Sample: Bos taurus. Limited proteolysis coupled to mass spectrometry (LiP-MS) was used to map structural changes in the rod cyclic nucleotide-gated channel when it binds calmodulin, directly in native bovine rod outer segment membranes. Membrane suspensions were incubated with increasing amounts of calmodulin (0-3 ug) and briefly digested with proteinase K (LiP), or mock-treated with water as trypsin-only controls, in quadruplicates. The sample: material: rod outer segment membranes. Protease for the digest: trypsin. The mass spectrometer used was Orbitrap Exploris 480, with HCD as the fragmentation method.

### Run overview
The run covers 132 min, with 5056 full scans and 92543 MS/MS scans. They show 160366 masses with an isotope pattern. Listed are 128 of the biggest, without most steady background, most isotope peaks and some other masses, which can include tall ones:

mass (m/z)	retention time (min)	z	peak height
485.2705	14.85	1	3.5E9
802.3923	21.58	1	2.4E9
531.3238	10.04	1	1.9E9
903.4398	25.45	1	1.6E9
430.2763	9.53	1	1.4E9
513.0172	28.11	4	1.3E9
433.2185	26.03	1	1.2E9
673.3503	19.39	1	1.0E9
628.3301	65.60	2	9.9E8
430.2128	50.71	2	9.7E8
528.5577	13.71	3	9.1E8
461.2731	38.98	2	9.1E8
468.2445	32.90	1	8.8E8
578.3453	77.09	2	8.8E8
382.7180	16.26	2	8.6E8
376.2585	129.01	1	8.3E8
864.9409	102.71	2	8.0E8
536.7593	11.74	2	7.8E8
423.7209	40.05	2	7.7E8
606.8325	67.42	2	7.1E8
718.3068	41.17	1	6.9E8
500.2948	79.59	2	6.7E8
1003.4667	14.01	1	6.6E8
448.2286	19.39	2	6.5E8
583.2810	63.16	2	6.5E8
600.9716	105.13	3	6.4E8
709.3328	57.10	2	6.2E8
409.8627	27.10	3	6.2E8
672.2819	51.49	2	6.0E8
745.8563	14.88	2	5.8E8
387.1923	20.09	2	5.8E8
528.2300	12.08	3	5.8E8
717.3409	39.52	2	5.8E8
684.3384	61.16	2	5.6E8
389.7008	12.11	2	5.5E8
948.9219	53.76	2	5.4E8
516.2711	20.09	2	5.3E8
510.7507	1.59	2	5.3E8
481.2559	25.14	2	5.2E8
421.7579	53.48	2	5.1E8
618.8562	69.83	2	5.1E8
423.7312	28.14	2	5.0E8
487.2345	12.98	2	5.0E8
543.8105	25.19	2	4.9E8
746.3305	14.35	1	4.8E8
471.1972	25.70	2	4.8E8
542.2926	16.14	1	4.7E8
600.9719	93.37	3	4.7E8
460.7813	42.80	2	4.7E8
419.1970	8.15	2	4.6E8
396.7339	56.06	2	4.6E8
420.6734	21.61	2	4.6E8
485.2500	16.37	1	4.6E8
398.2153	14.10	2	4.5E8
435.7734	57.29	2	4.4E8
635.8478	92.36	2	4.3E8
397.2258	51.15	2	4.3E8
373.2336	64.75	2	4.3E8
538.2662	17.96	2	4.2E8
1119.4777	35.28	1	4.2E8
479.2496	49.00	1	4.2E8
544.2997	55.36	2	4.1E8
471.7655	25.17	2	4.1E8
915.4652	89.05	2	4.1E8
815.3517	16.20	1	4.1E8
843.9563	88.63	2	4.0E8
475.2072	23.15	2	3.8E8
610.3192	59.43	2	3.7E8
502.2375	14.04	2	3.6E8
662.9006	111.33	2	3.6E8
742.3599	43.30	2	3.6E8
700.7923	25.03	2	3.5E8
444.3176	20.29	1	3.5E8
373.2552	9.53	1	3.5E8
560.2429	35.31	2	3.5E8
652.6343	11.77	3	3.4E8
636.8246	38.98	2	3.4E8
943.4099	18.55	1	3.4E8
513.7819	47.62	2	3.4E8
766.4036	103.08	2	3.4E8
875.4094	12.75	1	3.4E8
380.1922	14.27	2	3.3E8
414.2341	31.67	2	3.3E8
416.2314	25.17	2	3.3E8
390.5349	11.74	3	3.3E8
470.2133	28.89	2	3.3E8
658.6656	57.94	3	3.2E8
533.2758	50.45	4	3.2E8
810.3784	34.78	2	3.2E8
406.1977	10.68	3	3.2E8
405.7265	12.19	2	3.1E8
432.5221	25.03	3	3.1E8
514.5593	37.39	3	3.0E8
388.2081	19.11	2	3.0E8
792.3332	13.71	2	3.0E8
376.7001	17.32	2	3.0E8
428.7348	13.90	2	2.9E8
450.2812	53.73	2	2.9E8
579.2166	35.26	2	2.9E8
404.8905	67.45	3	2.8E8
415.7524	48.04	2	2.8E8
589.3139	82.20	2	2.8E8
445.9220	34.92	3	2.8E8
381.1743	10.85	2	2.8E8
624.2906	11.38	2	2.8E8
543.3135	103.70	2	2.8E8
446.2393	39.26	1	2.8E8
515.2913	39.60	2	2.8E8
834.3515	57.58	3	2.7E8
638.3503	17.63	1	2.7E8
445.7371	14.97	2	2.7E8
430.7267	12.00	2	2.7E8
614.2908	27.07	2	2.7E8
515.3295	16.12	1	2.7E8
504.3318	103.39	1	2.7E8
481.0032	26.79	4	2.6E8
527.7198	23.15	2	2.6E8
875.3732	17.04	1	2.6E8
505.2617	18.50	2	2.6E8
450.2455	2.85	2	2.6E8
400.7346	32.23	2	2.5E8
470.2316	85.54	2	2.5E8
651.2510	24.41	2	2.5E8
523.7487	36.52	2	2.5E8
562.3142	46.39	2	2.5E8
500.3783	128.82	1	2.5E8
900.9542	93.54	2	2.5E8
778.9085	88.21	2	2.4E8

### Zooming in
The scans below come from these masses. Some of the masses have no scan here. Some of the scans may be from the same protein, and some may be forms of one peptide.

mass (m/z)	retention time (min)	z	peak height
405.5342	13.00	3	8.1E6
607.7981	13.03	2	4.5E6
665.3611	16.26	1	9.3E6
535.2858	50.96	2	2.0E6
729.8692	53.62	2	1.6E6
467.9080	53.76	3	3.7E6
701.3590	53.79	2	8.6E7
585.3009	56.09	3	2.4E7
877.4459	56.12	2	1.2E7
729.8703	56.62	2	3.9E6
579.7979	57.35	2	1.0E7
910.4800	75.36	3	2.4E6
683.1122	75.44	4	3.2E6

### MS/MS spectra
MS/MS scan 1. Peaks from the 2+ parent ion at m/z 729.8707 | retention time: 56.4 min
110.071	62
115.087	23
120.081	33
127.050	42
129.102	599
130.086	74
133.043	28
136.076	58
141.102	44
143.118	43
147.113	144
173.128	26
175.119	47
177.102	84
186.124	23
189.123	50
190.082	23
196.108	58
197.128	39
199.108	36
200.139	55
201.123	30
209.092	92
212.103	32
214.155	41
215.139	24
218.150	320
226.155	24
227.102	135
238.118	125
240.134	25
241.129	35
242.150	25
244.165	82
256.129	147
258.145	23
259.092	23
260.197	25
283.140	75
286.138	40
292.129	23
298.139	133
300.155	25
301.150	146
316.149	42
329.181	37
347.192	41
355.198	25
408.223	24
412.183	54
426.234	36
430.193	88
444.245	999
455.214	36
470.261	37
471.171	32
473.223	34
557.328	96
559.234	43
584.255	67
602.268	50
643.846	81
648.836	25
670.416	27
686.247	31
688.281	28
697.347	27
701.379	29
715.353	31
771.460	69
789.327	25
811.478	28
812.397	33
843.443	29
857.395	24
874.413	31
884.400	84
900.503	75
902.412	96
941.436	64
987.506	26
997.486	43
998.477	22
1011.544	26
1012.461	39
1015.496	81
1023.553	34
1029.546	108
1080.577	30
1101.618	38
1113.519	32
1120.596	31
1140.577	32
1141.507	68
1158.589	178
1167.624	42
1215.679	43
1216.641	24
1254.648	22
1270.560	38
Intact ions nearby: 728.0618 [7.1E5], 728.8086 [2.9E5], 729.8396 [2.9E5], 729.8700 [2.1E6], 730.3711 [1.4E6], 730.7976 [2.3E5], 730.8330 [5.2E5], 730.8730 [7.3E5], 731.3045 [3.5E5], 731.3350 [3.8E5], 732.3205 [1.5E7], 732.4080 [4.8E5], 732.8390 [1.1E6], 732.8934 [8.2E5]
Peptide: [Carbamidomethyl]-DKEEETLIPEAK
Assignment confidence: 70%
Other possibilities: D[Carbamidomethyl]KEEETLIPEAK, 15%
Source protein: Sodium/potassium/calcium exchanger 1 (SLC24A1, Q28139)
Ion assignments, assuming the first: 129.10 y1-H2O | 130.09 y1-NH3 | 147.11 y1 | 197.13 internal TL-H2O | 199.11 internal PE-CO | 200.14 y2-H2O | 201.12 y2-NH3 | 209.09 internal PE-H2O | 215.14 internal TL | 218.15 y2 | 227.10 internal PE | 240.13 internal KE-H2O | 258.15 internal KE | 259.09 internal EE | 283.14 b2-H2O | 298.14 internal PEA | 301.15 b2 | 329.18 y3-H2O | 347.19 y3 | 412.18 b3-H2O | 426.23 y4-H2O | 430.19 b3 | 444.25 y4 | 473.22 internal EETL | 557.33 y5 | 559.23 b4 | 643.85 y11++ | 670.42 y6 | 688.28 b5 | 771.46 y7 | 789.33 b6 | 874.41 a7 | 884.40 b7-H2O | 900.50 y8 | 902.41 b7 | 997.49 b8-H2O | 998.48 b8-NH3 | 1011.54 y9-H2O | 1015.50 b8 | 1029.55 y9 | 1140.58 y10-H2O | 1158.59 y10

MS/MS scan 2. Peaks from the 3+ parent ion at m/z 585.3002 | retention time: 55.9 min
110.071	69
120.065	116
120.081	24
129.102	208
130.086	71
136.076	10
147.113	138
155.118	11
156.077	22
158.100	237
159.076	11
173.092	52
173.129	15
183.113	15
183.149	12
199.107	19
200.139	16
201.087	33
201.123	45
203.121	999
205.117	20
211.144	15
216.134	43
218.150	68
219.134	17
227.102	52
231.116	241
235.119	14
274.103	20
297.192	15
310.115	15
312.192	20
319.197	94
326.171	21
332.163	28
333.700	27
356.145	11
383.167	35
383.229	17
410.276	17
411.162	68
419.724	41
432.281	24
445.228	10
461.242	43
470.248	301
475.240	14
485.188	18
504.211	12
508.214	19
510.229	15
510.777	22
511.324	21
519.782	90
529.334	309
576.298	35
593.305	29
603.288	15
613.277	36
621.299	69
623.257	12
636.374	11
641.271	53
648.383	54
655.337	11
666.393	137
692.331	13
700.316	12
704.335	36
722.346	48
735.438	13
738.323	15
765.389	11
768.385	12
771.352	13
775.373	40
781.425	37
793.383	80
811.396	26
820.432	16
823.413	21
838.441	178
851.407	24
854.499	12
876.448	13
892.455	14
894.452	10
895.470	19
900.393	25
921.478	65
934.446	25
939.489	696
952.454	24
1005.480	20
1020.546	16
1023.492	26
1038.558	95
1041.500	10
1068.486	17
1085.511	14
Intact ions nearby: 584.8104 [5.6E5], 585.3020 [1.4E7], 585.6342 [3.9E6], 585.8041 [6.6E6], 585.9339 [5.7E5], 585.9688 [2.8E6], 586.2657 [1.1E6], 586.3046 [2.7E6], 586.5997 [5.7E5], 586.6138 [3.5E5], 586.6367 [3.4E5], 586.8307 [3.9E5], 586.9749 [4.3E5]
Peptide: AESKPEEEPAKLPEVT
Assignment confidence: 75%
Source protein: Sodium/potassium/calcium exchanger 1 (SLC24A1, Q28139), if the peptide is right
Ion assignments: 120.07 y1 | 173.09 a2 | 201.09 b2 | 201.12 y2-H2O | 219.13 y2 | 445.23 y4 | 655.34 b12++ | 768.39 b14++ | 771.35 b7 | 854.50 y8 | 900.39 b8 | 1068.49 b10

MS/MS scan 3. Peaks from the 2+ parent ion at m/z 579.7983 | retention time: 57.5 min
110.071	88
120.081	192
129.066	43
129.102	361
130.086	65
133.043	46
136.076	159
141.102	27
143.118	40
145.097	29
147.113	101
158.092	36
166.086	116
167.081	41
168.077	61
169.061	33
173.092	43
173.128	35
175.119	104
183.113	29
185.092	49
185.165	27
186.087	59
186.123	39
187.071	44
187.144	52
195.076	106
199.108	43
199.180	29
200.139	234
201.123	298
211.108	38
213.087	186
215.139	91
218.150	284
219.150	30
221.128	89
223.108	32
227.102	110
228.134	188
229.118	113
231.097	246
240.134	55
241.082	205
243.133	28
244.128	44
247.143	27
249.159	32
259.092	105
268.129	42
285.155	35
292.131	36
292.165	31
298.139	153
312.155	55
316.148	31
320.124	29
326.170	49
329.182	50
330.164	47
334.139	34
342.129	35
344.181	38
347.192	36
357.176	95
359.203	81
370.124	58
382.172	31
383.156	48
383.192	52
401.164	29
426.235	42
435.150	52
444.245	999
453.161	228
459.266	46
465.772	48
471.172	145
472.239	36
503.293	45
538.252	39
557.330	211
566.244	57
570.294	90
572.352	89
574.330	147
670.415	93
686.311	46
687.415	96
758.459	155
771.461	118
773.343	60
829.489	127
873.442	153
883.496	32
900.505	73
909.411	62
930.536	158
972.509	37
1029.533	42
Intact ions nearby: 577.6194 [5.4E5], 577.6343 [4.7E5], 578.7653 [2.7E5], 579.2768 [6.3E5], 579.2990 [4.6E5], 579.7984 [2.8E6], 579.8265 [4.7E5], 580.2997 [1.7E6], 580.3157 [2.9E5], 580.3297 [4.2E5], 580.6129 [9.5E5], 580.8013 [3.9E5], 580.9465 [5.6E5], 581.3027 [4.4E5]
Peptide: EEETLIPEAK
Assignment confidence: 99%
Source protein: Sodium/potassium/calcium exchanger 1 (SLC24A1, Q28139)
Ion assignments: 129.10 y1-H2O | 130.09 y1-NH3 | 147.11 y1 | 200.14 y2-H2O | 201.12 y2-NH3 | 218.15 y2 | 231.10 a2 | 241.08 b2-H2O | 259.09 b2 | 298.14 internal PEA | 326.17 internal ETL-H2O | 329.18 y3-H2O | 330.16 y3-NH3 | 344.18 internal ETL | 347.19 y3 | 370.12 b3-H2O | 426.24 y4-H2O | 444.25 y4 | 471.17 b4-H2O | 557.33 y5 | 670.42 y6 | 771.46 y7 | 900.51 y8
Further peaks fit a co-eluting peptide: DITAALAAERK (2+, m/z 579.83): 229.12 b2 | 472.24 b5 | 503.29 y4 | 574.33 y5 | 687.42 y6 | 829.49 y8 | 930.54 y9

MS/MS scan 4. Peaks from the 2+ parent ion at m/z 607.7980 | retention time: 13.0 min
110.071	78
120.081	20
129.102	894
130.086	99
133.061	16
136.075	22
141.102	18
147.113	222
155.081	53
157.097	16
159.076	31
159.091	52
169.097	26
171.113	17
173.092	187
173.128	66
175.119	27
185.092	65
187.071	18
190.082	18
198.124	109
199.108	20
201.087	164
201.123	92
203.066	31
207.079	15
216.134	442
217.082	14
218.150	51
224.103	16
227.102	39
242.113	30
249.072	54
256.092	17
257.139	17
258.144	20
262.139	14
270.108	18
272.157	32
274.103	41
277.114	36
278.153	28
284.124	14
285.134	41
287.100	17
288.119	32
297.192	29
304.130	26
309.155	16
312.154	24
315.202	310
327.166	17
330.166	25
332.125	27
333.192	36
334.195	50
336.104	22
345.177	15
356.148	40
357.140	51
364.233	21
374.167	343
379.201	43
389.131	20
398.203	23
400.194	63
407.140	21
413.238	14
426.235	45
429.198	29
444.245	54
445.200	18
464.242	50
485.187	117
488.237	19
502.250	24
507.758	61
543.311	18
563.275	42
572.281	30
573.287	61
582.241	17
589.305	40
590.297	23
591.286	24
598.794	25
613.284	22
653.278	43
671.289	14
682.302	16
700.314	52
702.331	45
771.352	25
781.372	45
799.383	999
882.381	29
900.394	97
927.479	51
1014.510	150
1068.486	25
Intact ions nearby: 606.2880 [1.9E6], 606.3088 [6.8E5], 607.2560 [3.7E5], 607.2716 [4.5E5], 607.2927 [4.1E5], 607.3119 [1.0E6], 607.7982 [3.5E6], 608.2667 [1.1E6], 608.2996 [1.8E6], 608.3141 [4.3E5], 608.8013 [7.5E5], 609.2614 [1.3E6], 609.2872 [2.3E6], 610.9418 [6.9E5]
Peptide: AESKPEEEPAK
Assignment confidence: 99%
Source protein: Sodium/potassium/calcium exchanger 1 (SLC24A1, Q28139)
Ion assignments: 129.10 y1-H2O | 130.09 y1-NH3 | 141.10 internal PA-CO | 147.11 y1 | 169.10 internal PA | 173.09 a2 | 198.12 internal SK-H2O | 199.11 internal PE-CO | 201.09 b2 | 201.12 y2-NH3 | 216.13 internal SK | 217.08 internal ES | 218.15 y2 | 227.10 internal PE | 257.14 b5++ | 270.11 b3-H2O | 288.12 b3 | 297.19 y3-H2O | 315.20 y3 | 327.17 internal ESK-H2O | 345.18 internal ESK | 356.15 internal PEE | 398.20 b4-H2O | 400.19 y7++ | 426.24 y4-H2O | 444.25 y4 | 464.24 y8++ | 485.19 internal PEEE | 507.76 y9++ | 563.28 y10-H2O++ | 572.28 y10++ | 573.29 y5 | 582.24 internal PEEEP | 598.79 parent-H2O++ | 653.28 internal PEEEPA | 702.33 y6 | 771.35 b7 | 781.37 y7-H2O | 799.38 y7 | 882.38 b8-H2O | 900.39 b8 | 927.48 y8 | 1014.51 y9 | 1068.49 b10

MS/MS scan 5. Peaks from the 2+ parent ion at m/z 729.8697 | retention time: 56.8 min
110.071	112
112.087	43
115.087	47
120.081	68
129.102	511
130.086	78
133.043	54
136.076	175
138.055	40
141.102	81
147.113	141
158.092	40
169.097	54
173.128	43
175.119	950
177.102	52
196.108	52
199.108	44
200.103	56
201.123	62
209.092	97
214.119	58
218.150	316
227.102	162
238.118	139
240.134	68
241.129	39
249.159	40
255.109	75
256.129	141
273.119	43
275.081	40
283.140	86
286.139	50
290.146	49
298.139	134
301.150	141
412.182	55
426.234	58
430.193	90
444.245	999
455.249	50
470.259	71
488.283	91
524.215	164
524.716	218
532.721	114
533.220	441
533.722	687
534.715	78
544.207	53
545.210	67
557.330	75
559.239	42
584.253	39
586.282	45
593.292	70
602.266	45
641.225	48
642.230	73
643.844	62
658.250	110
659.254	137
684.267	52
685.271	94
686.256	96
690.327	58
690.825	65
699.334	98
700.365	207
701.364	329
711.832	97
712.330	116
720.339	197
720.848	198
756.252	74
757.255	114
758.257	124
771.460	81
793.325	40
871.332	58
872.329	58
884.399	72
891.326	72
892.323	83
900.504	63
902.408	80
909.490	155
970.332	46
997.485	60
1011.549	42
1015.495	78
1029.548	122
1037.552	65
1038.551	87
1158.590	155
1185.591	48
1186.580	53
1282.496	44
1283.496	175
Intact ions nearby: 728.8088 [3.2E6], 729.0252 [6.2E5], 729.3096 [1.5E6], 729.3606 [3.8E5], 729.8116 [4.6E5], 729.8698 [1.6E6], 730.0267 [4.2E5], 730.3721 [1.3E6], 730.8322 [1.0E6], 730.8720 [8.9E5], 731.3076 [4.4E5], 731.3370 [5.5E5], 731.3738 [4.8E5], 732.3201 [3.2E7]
Compared with scan 3, this peptide measures about 300.14 Da heavier. Shared peaks include that scan's y1, y2, y4, y5, y7 and y8. Shifted by that mass: that scan's b2 to 559.24 (b4 here).
Peptide: [Carbamidomethyl]-DKEEETLIPEAK
Assignment confidence: 55%
Other possibilities: D[Carbamidomethyl]KEEETLIPEAK, 30%; DK[Carbamidomethyl]EEETLIPEAK, 5%
Source protein: Sodium/potassium/calcium exchanger 1 (SLC24A1, Q28139)
Ion assignments, assuming the first: 129.10 y1-H2O | 130.09 y1-NH3 | 147.11 y1 | 201.12 y2-NH3 | 218.15 y2 | 283.14 b2-H2O | 298.14 internal PEA | 301.15 b2 | 412.18 b3-H2O | 426.23 y4-H2O | 430.19 b3 | 444.25 y4 | 557.33 y5 | 559.24 b4 | 643.84 y11++ | 771.46 y7 | 884.40 b7-H2O | 900.50 y8 | 902.41 b7 | 997.49 b8-H2O | 1015.50 b8 | 1029.55 y9 | 1158.59 y10

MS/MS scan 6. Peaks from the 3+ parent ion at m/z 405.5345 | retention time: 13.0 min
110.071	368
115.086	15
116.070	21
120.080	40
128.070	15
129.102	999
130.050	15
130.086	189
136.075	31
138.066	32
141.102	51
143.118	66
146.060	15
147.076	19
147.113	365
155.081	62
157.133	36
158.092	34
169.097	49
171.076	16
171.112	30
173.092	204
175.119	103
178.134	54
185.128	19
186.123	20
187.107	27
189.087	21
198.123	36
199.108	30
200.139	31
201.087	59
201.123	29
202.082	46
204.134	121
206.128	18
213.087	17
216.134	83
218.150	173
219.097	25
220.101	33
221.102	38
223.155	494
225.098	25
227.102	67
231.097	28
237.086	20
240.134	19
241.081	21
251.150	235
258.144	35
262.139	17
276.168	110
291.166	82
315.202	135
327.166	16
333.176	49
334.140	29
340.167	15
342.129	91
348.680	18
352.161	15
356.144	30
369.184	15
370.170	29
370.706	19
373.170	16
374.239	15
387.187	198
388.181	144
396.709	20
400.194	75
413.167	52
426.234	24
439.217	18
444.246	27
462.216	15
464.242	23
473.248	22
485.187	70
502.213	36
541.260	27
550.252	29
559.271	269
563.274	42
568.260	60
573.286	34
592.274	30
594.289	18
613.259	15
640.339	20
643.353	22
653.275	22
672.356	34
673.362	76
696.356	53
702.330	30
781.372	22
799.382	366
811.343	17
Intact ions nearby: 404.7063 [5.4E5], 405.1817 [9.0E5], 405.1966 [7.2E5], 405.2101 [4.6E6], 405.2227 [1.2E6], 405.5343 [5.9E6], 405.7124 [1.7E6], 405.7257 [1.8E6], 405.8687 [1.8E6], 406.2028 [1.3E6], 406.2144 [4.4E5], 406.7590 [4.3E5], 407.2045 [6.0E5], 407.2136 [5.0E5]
Same neutral mass as scan 4, at another charge and at about the same time. The peaks in common include scan 4's y2, y3, y4, y5, y6, y7, y7++ and y8++.
Peptide: AESKPEEEPAK
Assignment confidence: 99%
Source protein: Sodium/potassium/calcium exchanger 1 (SLC24A1, Q28139)
Ion assignments: 129.10 y1-H2O | 130.09 y1-NH3 | 147.11 y1 | 173.09 a2 | 200.14 y2-H2O | 201.09 b2 | 201.12 y2-NH3 | 218.15 y2 | 315.20 y3 | 356.14 internal PEE | 400.19 y7++ | 426.23 y4-H2O | 444.25 y4 | 464.24 y8++ | 485.19 internal PEEE | 563.27 y10-H2O++ | 573.29 y5 | 653.28 internal PEEEPA | 702.33 y6 | 781.37 y7-H2O | 799.38 y7

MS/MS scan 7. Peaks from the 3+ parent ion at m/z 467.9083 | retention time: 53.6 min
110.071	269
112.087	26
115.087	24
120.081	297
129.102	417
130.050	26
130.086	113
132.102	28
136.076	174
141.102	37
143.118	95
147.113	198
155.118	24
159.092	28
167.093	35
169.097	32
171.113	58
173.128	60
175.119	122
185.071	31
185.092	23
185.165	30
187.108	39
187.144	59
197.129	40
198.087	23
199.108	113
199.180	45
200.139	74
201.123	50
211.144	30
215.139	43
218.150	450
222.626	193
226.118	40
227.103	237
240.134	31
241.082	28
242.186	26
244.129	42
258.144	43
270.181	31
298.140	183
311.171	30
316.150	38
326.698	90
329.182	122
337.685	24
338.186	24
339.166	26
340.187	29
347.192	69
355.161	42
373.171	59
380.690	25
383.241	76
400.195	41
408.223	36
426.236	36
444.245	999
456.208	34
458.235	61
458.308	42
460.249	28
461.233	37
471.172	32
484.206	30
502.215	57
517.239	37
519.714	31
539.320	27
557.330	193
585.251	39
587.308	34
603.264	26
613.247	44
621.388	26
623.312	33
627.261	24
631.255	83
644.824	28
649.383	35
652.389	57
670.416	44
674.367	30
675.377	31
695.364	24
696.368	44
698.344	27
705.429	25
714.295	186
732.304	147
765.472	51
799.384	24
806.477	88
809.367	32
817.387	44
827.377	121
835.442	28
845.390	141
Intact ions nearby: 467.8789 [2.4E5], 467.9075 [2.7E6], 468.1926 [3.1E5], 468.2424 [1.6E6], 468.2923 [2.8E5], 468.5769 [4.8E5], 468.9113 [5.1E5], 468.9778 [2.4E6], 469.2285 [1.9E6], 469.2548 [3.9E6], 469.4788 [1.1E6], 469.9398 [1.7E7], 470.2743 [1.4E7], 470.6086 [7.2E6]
Against scan 3, the neutral mass is about 243.12 Da heavier. Shared peaks include that scan's y1, y2, y3, y4, y5 and y6. Shifted by that mass: that scan's b2 to 502.22 (b4 here).
Peptide: DKEEETLIPEAK
Assignment confidence: 99%
Source protein: Sodium/potassium/calcium exchanger 1 (SLC24A1, Q28139)
Ion assignments: 129.10 y1-H2O | 130.09 y1-NH3 | 147.11 y1 | 187.14 internal TL-CO | 197.13 internal TL-H2O | 200.14 y2-H2O | 201.12 y2-NH3 | 211.14 internal IP | 215.14 internal TL | 218.15 y2 | 222.63 y4++ | 226.12 b2-H2O | 227.10 b2-NH3 | 240.13 internal KE-H2O | 244.13 b2 | 258.14 internal KE | 298.14 internal PEA | 329.18 y3-H2O | 340.19 internal IPE | 347.19 y3 | 355.16 b3-H2O | 373.17 b3 | 426.24 y4-H2O | 444.25 y4 | 484.21 b4-H2O | 502.22 b4 | 539.32 y5-H2O | 557.33 y5 | 603.26 a5 | 613.25 b5-H2O | 631.26 b5 | 670.42 y6 | 714.30 b6-H2O | 732.30 b6 | 827.38 b7-H2O | 845.39 b7

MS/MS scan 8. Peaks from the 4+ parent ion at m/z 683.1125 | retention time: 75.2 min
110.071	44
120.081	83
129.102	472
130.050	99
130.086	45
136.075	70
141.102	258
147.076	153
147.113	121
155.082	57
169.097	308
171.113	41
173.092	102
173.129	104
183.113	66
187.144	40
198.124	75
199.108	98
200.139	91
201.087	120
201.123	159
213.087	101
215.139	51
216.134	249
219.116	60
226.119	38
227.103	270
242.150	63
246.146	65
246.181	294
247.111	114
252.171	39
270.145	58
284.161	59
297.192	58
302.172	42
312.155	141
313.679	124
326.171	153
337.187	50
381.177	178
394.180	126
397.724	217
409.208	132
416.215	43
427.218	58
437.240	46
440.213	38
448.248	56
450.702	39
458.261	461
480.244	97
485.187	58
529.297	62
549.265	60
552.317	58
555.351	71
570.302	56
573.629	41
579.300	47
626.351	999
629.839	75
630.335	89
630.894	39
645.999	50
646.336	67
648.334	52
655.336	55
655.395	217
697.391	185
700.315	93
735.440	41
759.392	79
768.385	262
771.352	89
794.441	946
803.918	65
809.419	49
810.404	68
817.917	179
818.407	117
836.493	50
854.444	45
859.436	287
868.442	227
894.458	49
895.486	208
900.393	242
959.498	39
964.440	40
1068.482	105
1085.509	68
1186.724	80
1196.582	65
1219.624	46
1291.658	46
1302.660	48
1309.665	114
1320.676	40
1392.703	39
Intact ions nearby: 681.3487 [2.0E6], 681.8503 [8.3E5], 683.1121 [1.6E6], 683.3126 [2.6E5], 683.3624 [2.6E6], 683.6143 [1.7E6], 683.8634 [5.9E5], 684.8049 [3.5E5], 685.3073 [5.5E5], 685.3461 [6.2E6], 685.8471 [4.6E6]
Compared with scan 4, this peptide measures about 1514.84 Da heavier. Shared peaks include scan 4's b2, b7, b8, b10 and y1.
Peptide: AESKPEEEPAKLPEVTVTPAPAPDVK
Assignment confidence: 99%
Source protein: Sodium/potassium/calcium exchanger 1 (SLC24A1, Q28139)
Ion assignments: 129.10 y1-H2O | 130.09 y1-NH3 | 141.10 internal PA-CO | 147.11 y1 | 169.10 internal PA | 171.11 internal TP-CO | 173.09 a2 | 173.13 internal VT-CO | 183.11 internal VT-H2O | 198.12 internal SK-H2O | 199.11 internal TP | 200.14 internal AK | 201.09 b2 | 201.12 internal VT | 213.09 internal PD | 216.13 internal SK | 227.10 internal PE | 246.18 y2 | 270.15 internal TPA | 284.16 internal TVT-H2O | 297.19 internal PAK | 302.17 internal TVT | 312.16 internal PDV | 313.68 y6++ | 326.17 internal PEV | 337.19 internal PAPA | 381.18 internal PAPD | 397.72 y8++ | 416.22 b4 | 427.22 internal PEVT | 448.25 y9++ | 450.70 b8++ | 458.26 y4 | 480.24 internal PAPDV | 485.19 internal PEEE | 529.30 y5 | 549.27 internal PAPAPD | 579.30 b16+++ | 626.35 y6 | 646.00 b18+++ | 646.34 b12-H2O++ | 655.34 b12++ | 697.39 y7 | 768.39 b14++ | 771.35 b7 | 794.44 y8 | 817.92 b15++ | 859.44 b16-H2O++ | 868.44 b16++ | 895.49 y9 | 900.39 b8 | 959.50 b18-H2O++ | 1068.48 b10 | 1196.58 b11 | 1291.66 b12-H2O | 1309.67 b12

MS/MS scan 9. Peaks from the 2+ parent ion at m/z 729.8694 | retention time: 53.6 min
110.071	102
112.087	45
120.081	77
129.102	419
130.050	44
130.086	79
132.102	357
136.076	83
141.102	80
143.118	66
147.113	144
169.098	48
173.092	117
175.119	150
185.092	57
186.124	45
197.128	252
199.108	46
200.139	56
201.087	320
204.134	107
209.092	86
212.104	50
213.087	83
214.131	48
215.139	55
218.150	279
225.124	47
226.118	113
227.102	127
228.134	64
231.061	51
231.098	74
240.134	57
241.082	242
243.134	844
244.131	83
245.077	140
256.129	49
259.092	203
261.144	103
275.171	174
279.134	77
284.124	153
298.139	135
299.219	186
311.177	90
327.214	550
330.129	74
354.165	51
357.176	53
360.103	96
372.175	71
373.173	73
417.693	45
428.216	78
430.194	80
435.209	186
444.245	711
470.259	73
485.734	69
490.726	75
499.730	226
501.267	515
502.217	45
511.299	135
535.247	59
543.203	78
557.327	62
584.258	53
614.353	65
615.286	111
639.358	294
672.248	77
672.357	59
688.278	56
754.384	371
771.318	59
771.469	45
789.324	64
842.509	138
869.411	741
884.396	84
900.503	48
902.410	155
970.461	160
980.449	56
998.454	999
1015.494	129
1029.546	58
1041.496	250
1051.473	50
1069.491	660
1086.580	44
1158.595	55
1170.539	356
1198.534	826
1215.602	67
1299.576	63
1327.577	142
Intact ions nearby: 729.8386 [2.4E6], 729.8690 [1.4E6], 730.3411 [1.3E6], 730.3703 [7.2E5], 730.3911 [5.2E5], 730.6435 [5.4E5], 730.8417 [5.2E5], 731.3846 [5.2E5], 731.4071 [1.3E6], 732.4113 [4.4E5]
Compared with scan 7, this peptide measures about 57.02 Da heavier. Shared peaks include scan 7's b2, y1, y2, y4 and y5. Shifted by that mass: scan 7's b3 to 430.19, b5 to 688.28, b6 to 789.32, b7 to 902.41.
Peptide: DKE[Carbamidomethyl]EETLIPEAK
Assignment confidence: 55%
Other possibilities: DKEE[Carbamidomethyl]ETLIPEAK, 10%; DKEEE[Carbamidomethyl]TLIPEAK, 5%
Source protein: Sodium/potassium/calcium exchanger 1 (SLC24A1, Q28139), if the peptide is right
Ion assignments, assuming the first: 129.10 y1-H2O | 130.09 y1-NH3 | 147.11 y1 | 200.14 y2-H2O | 218.15 y2 | 226.12 b2-H2O | 227.10 b2-NH3 | 244.13 b2 | 298.14 internal PEA | 430.19 b3 | 444.25 y4 | 557.33 y5 | 672.36 y11++ | 688.28 b5 | 771.32 b6-H2O | 789.32 b6 | 884.40 b7-H2O | 900.50 y8 | 902.41 b7 | 1015.49 b8 | 1029.55 y9 | 1215.60 y10

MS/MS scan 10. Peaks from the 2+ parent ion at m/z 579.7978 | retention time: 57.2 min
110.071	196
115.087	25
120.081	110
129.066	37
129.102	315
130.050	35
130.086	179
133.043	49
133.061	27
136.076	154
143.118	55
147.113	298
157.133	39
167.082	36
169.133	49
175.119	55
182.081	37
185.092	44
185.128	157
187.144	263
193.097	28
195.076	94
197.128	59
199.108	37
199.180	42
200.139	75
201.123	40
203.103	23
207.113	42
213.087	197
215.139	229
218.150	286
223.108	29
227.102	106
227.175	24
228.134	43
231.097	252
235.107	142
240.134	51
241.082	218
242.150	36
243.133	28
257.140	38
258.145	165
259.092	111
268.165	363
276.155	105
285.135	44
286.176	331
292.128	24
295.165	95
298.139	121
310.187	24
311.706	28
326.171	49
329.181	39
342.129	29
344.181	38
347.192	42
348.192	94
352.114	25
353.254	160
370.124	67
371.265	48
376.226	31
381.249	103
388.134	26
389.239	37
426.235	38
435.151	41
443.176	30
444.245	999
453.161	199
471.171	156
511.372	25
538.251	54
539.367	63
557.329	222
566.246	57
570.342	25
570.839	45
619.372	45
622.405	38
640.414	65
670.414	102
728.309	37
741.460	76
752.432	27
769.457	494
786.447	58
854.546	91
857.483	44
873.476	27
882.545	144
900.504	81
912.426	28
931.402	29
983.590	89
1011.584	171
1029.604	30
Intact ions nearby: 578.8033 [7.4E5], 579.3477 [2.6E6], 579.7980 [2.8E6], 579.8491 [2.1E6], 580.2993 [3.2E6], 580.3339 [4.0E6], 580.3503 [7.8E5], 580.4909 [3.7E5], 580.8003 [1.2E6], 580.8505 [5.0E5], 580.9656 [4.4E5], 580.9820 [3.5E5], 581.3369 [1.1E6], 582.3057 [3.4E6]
Same precursor as scan 3 and at about the same time. Shared peaks include scan 3's b2, y1, y2, y3, y4, y5, y6 and y8.
Peptide: EEETLIPEAK
Assignment confidence: 99%
Source protein: Sodium/potassium/calcium exchanger 1 (SLC24A1, Q28139)
Ion assignments: 129.10 y1-H2O | 130.09 y1-NH3 | 147.11 y1 | 200.14 y2-H2O | 201.12 y2-NH3 | 218.15 y2 | 231.10 a2 | 241.08 b2-H2O | 259.09 b2 | 298.14 internal PEA | 326.17 internal ETL-H2O | 329.18 y3-H2O | 344.18 internal ETL | 347.19 y3 | 370.12 b3-H2O | 388.13 b3 | 426.24 y4-H2O | 444.25 y4 | 471.17 b4-H2O | 557.33 y5 | 670.41 y6 | 900.50 y8

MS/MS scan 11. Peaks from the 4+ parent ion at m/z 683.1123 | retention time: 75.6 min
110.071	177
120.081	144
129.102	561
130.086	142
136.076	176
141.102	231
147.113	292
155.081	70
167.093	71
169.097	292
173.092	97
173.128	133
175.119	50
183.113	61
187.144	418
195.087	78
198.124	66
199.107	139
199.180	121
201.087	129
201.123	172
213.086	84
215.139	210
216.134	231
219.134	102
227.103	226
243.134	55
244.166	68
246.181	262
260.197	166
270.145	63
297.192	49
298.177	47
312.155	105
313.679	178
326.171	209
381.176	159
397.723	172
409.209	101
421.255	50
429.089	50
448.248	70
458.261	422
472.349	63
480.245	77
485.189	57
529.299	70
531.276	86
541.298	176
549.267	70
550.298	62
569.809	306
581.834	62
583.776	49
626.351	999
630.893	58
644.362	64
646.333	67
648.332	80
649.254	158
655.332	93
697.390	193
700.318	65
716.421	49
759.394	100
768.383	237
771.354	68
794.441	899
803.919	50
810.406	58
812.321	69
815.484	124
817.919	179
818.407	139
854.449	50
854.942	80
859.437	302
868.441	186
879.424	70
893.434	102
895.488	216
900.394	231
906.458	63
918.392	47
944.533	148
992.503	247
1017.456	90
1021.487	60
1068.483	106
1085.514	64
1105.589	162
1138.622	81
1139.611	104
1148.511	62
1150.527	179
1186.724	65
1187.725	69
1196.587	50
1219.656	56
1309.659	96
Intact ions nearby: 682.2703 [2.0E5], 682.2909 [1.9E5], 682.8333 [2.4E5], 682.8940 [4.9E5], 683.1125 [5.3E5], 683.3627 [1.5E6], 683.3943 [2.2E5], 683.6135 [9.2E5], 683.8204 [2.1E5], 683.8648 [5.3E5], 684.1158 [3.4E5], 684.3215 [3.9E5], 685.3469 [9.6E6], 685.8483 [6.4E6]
Same precursor as scan 8 and at about the same time. Recurring here: scan 8's y5, y6, y6++, y7, y8, y8++, y9 and y9++.
Peptide: AESKPEEEPAKLPEVTVTPAPAPDVK
Assignment confidence: 99%
Source protein: Sodium/potassium/calcium exchanger 1 (SLC24A1, Q28139)
Ion assignments: 129.10 y1-H2O | 130.09 y1-NH3 | 147.11 y1 | 173.09 a2 | 201.09 b2 | 246.18 y2 | 270.15 internal TPA | 297.19 internal PAK | 298.18 internal VTP | 312.16 internal PDV | 313.68 y6++ | 326.17 internal PEV | 381.18 internal PAPD | 397.72 y8++ | 448.25 y9++ | 458.26 y4 | 480.25 internal PAPDV | 485.19 internal PEEE | 529.30 y5 | 549.27 internal PAPAPD | 626.35 y6 | 646.33 b12-H2O++ | 655.33 b12++ | 697.39 y7 | 768.38 b14++ | 771.35 b7 | 794.44 y8 | 817.92 b15++ | 859.44 b16-H2O++ | 868.44 b16++ | 895.49 y9 | 900.39 b8 | 1068.48 b10 | 1196.59 b11 | 1309.66 b12

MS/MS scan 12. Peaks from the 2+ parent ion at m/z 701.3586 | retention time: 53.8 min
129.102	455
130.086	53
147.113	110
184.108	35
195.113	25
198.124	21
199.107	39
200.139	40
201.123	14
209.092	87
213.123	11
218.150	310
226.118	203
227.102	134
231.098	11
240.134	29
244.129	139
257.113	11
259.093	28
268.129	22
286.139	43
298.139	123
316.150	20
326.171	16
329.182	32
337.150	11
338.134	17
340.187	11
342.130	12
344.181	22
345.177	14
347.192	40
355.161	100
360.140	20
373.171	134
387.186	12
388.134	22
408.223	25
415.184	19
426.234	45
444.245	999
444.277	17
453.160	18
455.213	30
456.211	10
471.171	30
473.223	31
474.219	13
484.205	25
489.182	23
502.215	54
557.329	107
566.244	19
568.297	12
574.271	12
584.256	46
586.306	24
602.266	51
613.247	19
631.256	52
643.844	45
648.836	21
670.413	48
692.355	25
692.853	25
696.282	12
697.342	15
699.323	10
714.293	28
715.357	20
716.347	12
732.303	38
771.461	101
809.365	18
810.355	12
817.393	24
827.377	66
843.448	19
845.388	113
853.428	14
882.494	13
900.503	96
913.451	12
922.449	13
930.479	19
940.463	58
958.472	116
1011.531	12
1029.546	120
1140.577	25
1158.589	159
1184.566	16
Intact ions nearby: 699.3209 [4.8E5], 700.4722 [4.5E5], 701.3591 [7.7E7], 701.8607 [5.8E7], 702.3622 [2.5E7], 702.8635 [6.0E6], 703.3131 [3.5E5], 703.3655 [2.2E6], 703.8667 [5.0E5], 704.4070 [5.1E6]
Same neutral mass as scan 7, at another charge and at about the same time. Recurring here: that scan's b6, b7, y1, y2, y3, y4, y5 and y6.
Peptide: DKEEETLIPEAK
Assignment confidence: 99%
Source protein: Sodium/potassium/calcium exchanger 1 (SLC24A1, Q28139)
Ion assignments: 129.10 y1-H2O | 130.09 y1-NH3 | 147.11 y1 | 200.14 y2-H2O | 201.12 y2-NH3 | 218.15 y2 | 226.12 b2-H2O | 227.10 b2-NH3 | 231.10 internal ET | 244.13 b2 | 259.09 internal EE | 298.14 internal PEA | 326.17 internal ETL-H2O | 329.18 y3-H2O | 340.19 internal IPE | 342.13 internal EET-H2O | 344.18 internal ETL | 345.18 a3 | 347.19 y3 | 355.16 b3-H2O | 360.14 internal EET | 373.17 b3 | 387.19 internal KEE | 388.13 internal EEE | 426.23 y4-H2O | 444.25 y4 | 473.22 internal EETL | 474.22 a4 | 484.21 b4-H2O | 489.18 internal EEET | 502.22 b4 | 557.33 y5 | 613.25 b5-H2O | 631.26 b5 | 643.84 y11++ | 670.41 y6 | 692.36 parent-H2O++ | 692.85 parent-H2O++ isotope | 714.29 b6-H2O | 732.30 b6 | 771.46 y7 | 817.39 a7 | 827.38 b7-H2O | 845.39 b7 | 882.49 y8-H2O | 900.50 y8 | 930.48 a8 | 940.46 b8-H2O | 958.47 b8 | 1011.53 y9-H2O | 1029.55 y9 | 1140.58 y10-H2O | 1158.59 y10 | 1184.57 b10

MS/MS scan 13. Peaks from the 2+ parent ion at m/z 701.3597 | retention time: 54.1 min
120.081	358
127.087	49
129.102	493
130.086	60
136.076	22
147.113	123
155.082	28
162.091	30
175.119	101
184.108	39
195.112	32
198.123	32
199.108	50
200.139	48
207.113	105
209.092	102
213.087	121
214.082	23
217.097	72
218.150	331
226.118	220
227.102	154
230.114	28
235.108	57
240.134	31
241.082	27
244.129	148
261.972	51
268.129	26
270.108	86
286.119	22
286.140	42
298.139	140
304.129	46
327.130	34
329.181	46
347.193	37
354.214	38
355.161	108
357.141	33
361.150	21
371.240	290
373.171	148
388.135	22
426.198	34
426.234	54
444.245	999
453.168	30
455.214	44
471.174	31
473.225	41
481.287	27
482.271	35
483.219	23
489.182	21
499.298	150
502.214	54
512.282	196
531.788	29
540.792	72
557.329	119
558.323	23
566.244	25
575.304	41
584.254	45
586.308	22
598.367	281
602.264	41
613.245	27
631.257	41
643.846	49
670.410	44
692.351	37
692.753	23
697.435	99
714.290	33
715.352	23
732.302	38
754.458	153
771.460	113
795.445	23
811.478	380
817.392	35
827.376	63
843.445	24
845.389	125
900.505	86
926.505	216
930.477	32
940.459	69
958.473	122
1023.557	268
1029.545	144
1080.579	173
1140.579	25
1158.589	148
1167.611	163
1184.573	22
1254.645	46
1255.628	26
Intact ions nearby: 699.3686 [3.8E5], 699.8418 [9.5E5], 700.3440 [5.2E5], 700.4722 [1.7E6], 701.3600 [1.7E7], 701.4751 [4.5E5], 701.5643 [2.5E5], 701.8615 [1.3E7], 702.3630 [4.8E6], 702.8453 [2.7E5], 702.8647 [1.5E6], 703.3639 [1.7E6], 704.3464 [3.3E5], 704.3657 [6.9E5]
Same neutral mass as scan 7, at another charge and at about the same time. Recurring here: scan 7's b6, b7, y1, y2, y3, y4, y5 and y6.
Peptide: DKEEETLIPEAK
Assignment confidence: 99%
Source protein: Sodium/potassium/calcium exchanger 1 (SLC24A1, Q28139)
Ion assignments: 129.10 y1-H2O | 130.09 y1-NH3 | 147.11 y1 | 200.14 y2-H2O | 218.15 y2 | 226.12 b2-H2O | 227.10 b2-NH3 | 244.13 b2 | 298.14 internal PEA | 329.18 y3-H2O | 347.19 y3 | 355.16 b3-H2O | 373.17 b3 | 388.14 internal EEE | 426.23 y4-H2O | 444.25 y4 | 473.23 internal EETL | 489.18 internal EEET | 502.21 b4 | 557.33 y5 | 613.25 b5-H2O | 631.26 b5 | 643.85 y11++ | 670.41 y6 | 692.35 parent-H2O++ | 714.29 b6-H2O | 732.30 b6 | 771.46 y7 | 817.39 a7 | 827.38 b7-H2O | 845.39 b7 | 900.51 y8 | 930.48 a8 | 940.46 b8-H2O | 958.47 b8 | 1029.55 y9 | 1140.58 y10-H2O | 1158.59 y10 | 1184.57 b10

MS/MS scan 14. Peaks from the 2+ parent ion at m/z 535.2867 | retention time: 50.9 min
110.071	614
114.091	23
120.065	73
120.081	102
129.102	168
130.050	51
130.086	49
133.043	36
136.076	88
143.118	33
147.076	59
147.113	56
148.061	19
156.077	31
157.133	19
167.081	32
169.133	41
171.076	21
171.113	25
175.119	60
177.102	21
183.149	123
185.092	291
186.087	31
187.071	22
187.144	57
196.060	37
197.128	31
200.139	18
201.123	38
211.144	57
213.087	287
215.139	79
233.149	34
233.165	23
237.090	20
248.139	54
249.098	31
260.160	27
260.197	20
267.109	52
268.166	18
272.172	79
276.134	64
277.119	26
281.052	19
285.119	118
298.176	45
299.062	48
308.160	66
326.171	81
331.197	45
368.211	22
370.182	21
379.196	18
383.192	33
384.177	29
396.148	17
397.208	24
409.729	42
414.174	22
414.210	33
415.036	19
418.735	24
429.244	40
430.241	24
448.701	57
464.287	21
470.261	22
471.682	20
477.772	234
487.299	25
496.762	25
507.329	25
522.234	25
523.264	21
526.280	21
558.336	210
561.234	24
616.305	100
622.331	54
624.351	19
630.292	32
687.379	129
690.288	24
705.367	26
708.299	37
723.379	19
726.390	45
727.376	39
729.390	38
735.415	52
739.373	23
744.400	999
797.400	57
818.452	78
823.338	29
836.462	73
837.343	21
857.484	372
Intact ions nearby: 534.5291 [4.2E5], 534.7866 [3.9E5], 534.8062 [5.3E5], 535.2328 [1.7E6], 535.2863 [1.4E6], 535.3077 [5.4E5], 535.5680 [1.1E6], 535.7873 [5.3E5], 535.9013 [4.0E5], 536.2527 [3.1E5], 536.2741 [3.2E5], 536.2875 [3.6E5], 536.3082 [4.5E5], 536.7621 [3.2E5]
Peptide: DPLGEARPSK
Assignment confidence: 99%
Source protein: Sodium/potassium/calcium exchanger 1 (SLC24A1, Q28139)
Ion assignments: 129.10 y1-H2O | 130.09 y1-NH3 | 143.12 internal LG-CO | 147.11 y1 | 171.11 internal LG | 183.15 internal PL-CO | 185.09 a2 | 187.07 internal GE | 211.14 internal PL | 213.09 b2 | 268.17 internal PLG | 298.18 a3 | 308.16 b3-H2O | 326.17 b3 | 331.20 y3 | 383.19 b4 | 397.21 internal PLGE | 414.21 internal GEAR | 429.24 y8++ | 477.77 y9++ | 487.30 y4 | 526.28 parent-H2O++ | 558.34 y5 | 687.38 y6 | 726.39 y7-H2O | 727.38 y7-NH3 | 739.37 b7 | 744.40 y7 | 857.48 y8

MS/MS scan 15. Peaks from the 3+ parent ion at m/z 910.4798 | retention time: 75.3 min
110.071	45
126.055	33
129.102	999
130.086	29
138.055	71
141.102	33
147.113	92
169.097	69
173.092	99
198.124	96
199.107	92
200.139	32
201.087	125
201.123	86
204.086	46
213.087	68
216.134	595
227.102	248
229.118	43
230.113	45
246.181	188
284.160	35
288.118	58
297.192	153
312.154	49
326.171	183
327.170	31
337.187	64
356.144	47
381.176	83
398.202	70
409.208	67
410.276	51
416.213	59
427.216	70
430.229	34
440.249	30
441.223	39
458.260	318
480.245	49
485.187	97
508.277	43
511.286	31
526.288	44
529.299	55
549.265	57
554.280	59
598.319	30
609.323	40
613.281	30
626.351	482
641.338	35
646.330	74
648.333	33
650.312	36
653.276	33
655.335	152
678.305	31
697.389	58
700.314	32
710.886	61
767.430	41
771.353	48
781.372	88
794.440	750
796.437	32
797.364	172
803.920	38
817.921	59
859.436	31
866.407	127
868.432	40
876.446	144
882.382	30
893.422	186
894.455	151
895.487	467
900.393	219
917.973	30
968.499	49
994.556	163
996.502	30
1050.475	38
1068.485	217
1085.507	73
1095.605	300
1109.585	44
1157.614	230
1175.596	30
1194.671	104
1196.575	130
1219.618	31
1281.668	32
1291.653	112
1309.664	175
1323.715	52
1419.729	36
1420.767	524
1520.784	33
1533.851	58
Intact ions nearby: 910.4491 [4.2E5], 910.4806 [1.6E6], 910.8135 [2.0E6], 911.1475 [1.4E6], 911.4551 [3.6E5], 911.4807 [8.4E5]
The same neutral mass as scan 11, at another charge and at about the same time. Shared peaks include scan 11's y1, y2, y4, y5, y6, y7, y8 and y9.
Peptide: AESKPEEEPAKLPEVTVTPAPAPDVK
Assignment confidence: 99%
Source protein: Sodium/potassium/calcium exchanger 1 (SLC24A1, Q28139)
Ion assignments: 129.10 y1-H2O | 130.09 y1-NH3 | 141.10 internal PA-CO | 147.11 y1 | 169.10 internal PA | 173.09 a2 | 198.12 internal SK-H2O | 199.11 internal TP | 200.14 internal AK | 201.09 b2 | 201.12 internal VT | 213.09 internal PD | 216.13 internal SK | 227.10 internal PE | 229.12 internal EV | 246.18 y2 | 288.12 b3 | 297.19 internal PAK | 312.15 internal PDV | 326.17 internal PEV | 337.19 internal PAPA | 356.14 internal PEE | 381.18 internal PAPD | 398.20 b4-H2O | 410.28 internal PAKL | 416.21 b4 | 427.22 internal PEVT | 440.25 y4-H2O | 458.26 y4 | 480.25 internal PAPDV | 485.19 internal PEEE | 511.29 y5-H2O | 526.29 internal PEVTV | 529.30 y5 | 549.27 internal PAPAPD | 609.32 y6-NH3 | 626.35 y6 | 646.33 b12-H2O++ | 653.28 internal PEEEPA | 655.34 b12++ | 697.39 y7 | 710.89 y14++ | 767.43 y15++ | 771.35 b7 | 794.44 y8 | 817.92 b15++ | 859.44 b16-H2O++ | 868.43 b16++ | 882.38 b8-H2O | 895.49 y9 | 900.39 b8 | 917.97 b17++ | 968.50 b18++ | 994.56 y10 | 1050.48 b10-H2O | 1068.49 b10 | 1095.61 y11 | 1157.61 y22++ | 1194.67 y12 | 1196.58 b11 | 1281.67 a12 | 1291.65 b12-H2O | 1309.66 b12 | 1323.72 y13 | 1420.77 y14 | 1533.85 y15

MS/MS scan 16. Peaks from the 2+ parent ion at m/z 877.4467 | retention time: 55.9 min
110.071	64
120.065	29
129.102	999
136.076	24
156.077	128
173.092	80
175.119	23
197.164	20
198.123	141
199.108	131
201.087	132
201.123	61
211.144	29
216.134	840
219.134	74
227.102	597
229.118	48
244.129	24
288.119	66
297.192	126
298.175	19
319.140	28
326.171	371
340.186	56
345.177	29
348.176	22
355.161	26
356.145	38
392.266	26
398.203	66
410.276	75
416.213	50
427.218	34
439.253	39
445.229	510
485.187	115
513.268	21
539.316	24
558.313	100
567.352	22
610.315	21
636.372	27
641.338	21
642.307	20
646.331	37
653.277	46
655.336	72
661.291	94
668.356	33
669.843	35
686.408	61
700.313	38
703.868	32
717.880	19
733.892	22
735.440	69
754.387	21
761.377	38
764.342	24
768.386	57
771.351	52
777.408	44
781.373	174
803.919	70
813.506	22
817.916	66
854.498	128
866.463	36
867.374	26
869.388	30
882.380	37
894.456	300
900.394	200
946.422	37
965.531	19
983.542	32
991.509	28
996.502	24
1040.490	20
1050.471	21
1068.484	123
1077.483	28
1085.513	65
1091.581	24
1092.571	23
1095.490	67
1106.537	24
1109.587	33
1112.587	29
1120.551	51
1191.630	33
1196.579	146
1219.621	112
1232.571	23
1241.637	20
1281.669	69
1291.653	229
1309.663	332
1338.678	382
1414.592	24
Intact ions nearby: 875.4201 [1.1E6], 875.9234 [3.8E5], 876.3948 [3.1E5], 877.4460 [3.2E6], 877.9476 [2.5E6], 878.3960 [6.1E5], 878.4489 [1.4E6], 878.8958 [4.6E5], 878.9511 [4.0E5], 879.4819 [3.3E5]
Against scan 6, the neutral mass is about 539.30 Da heavier. Recurring here: that scan's b2. Shifted by that mass: scan 6's y1 to 686.41 (y6 here), y3 to 854.50 (y8 here), y4 to 983.54 (y9 here), y5 to 1112.59 (y10 here), y7 to 1338.68 (y12 here).
Peptide: AESKPEEEPAKLPEVT
Assignment confidence: 99%
Source protein: Sodium/potassium/calcium exchanger 1 (SLC24A1, Q28139)
Ion assignments: 120.07 y1 | 173.09 a2 | 201.09 b2 | 201.12 y2-H2O | 219.13 y2 | 288.12 b3 | 297.19 internal PAK | 326.17 internal PEV | 340.19 internal LPE | 345.18 internal ESK | 348.18 y3 | 356.15 internal PEE | 398.20 b4-H2O | 410.28 internal PAKL | 416.21 b4 | 427.22 y4-H2O | 439.25 internal LPEV | 445.23 y4 | 485.19 internal PEEE | 513.27 b5 | 558.31 y5 | 636.37 internal PAKLPE | 642.31 b6 | 646.33 b12-H2O++ | 653.28 internal PEEEPA | 655.34 b12++ | 669.84 y12++ | 686.41 y6 | 703.87 b13++ | 733.89 y13++ | 768.39 b14++ | 771.35 b7 | 777.41 y14++ | 817.92 b15++ | 854.50 y8 | 882.38 b8-H2O | 900.39 b8 | 965.53 y9-H2O | 983.54 y9 | 1040.49 a10 | 1050.47 b10-H2O | 1068.48 b10 | 1112.59 y10 | 1196.58 b11 | 1281.67 a12 | 1291.65 b12-H2O | 1309.66 b12 | 1338.68 y12

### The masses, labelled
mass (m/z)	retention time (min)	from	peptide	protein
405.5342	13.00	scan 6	AESKPEEEPAK	SLC24A1
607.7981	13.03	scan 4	AESKPEEEPAK	SLC24A1
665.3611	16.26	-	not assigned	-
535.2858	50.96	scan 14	DPLGEARPSK	SLC24A1
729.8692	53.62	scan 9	DKE[Carbamidomethyl]EETLIPEAK (uncertain)	SLC24A1, if the peptide is right
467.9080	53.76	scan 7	DKEEETLIPEAK	SLC24A1
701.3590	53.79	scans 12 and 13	DKEEETLIPEAK	SLC24A1
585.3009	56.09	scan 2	AESKPEEEPAKLPEVT (uncertain)	SLC24A1, if the peptide is right
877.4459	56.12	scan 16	AESKPEEEPAKLPEVT	SLC24A1
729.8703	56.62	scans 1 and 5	[Carbamidomethyl]-DKEEETLIPEAK (site uncertain)	SLC24A1
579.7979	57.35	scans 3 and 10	EEETLIPEAK	SLC24A1
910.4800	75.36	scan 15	AESKPEEEPAKLPEVTVTPAPAPDVK	SLC24A1
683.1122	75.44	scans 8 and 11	AESKPEEEPAKLPEVTVTPAPAPDVK	SLC24A1

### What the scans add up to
- Scans 1, 3, 4, 5, 6, 7, 8, 10, 11, 12, 13, 14, 15 and 16: 6 peptides of Sodium/potassium/calcium exchanger 1 (SLC24A1, Q28139). These scans cover residues 674-695 and 702-727 of its 1216 residues. Scans 2 and 9 may belong here too.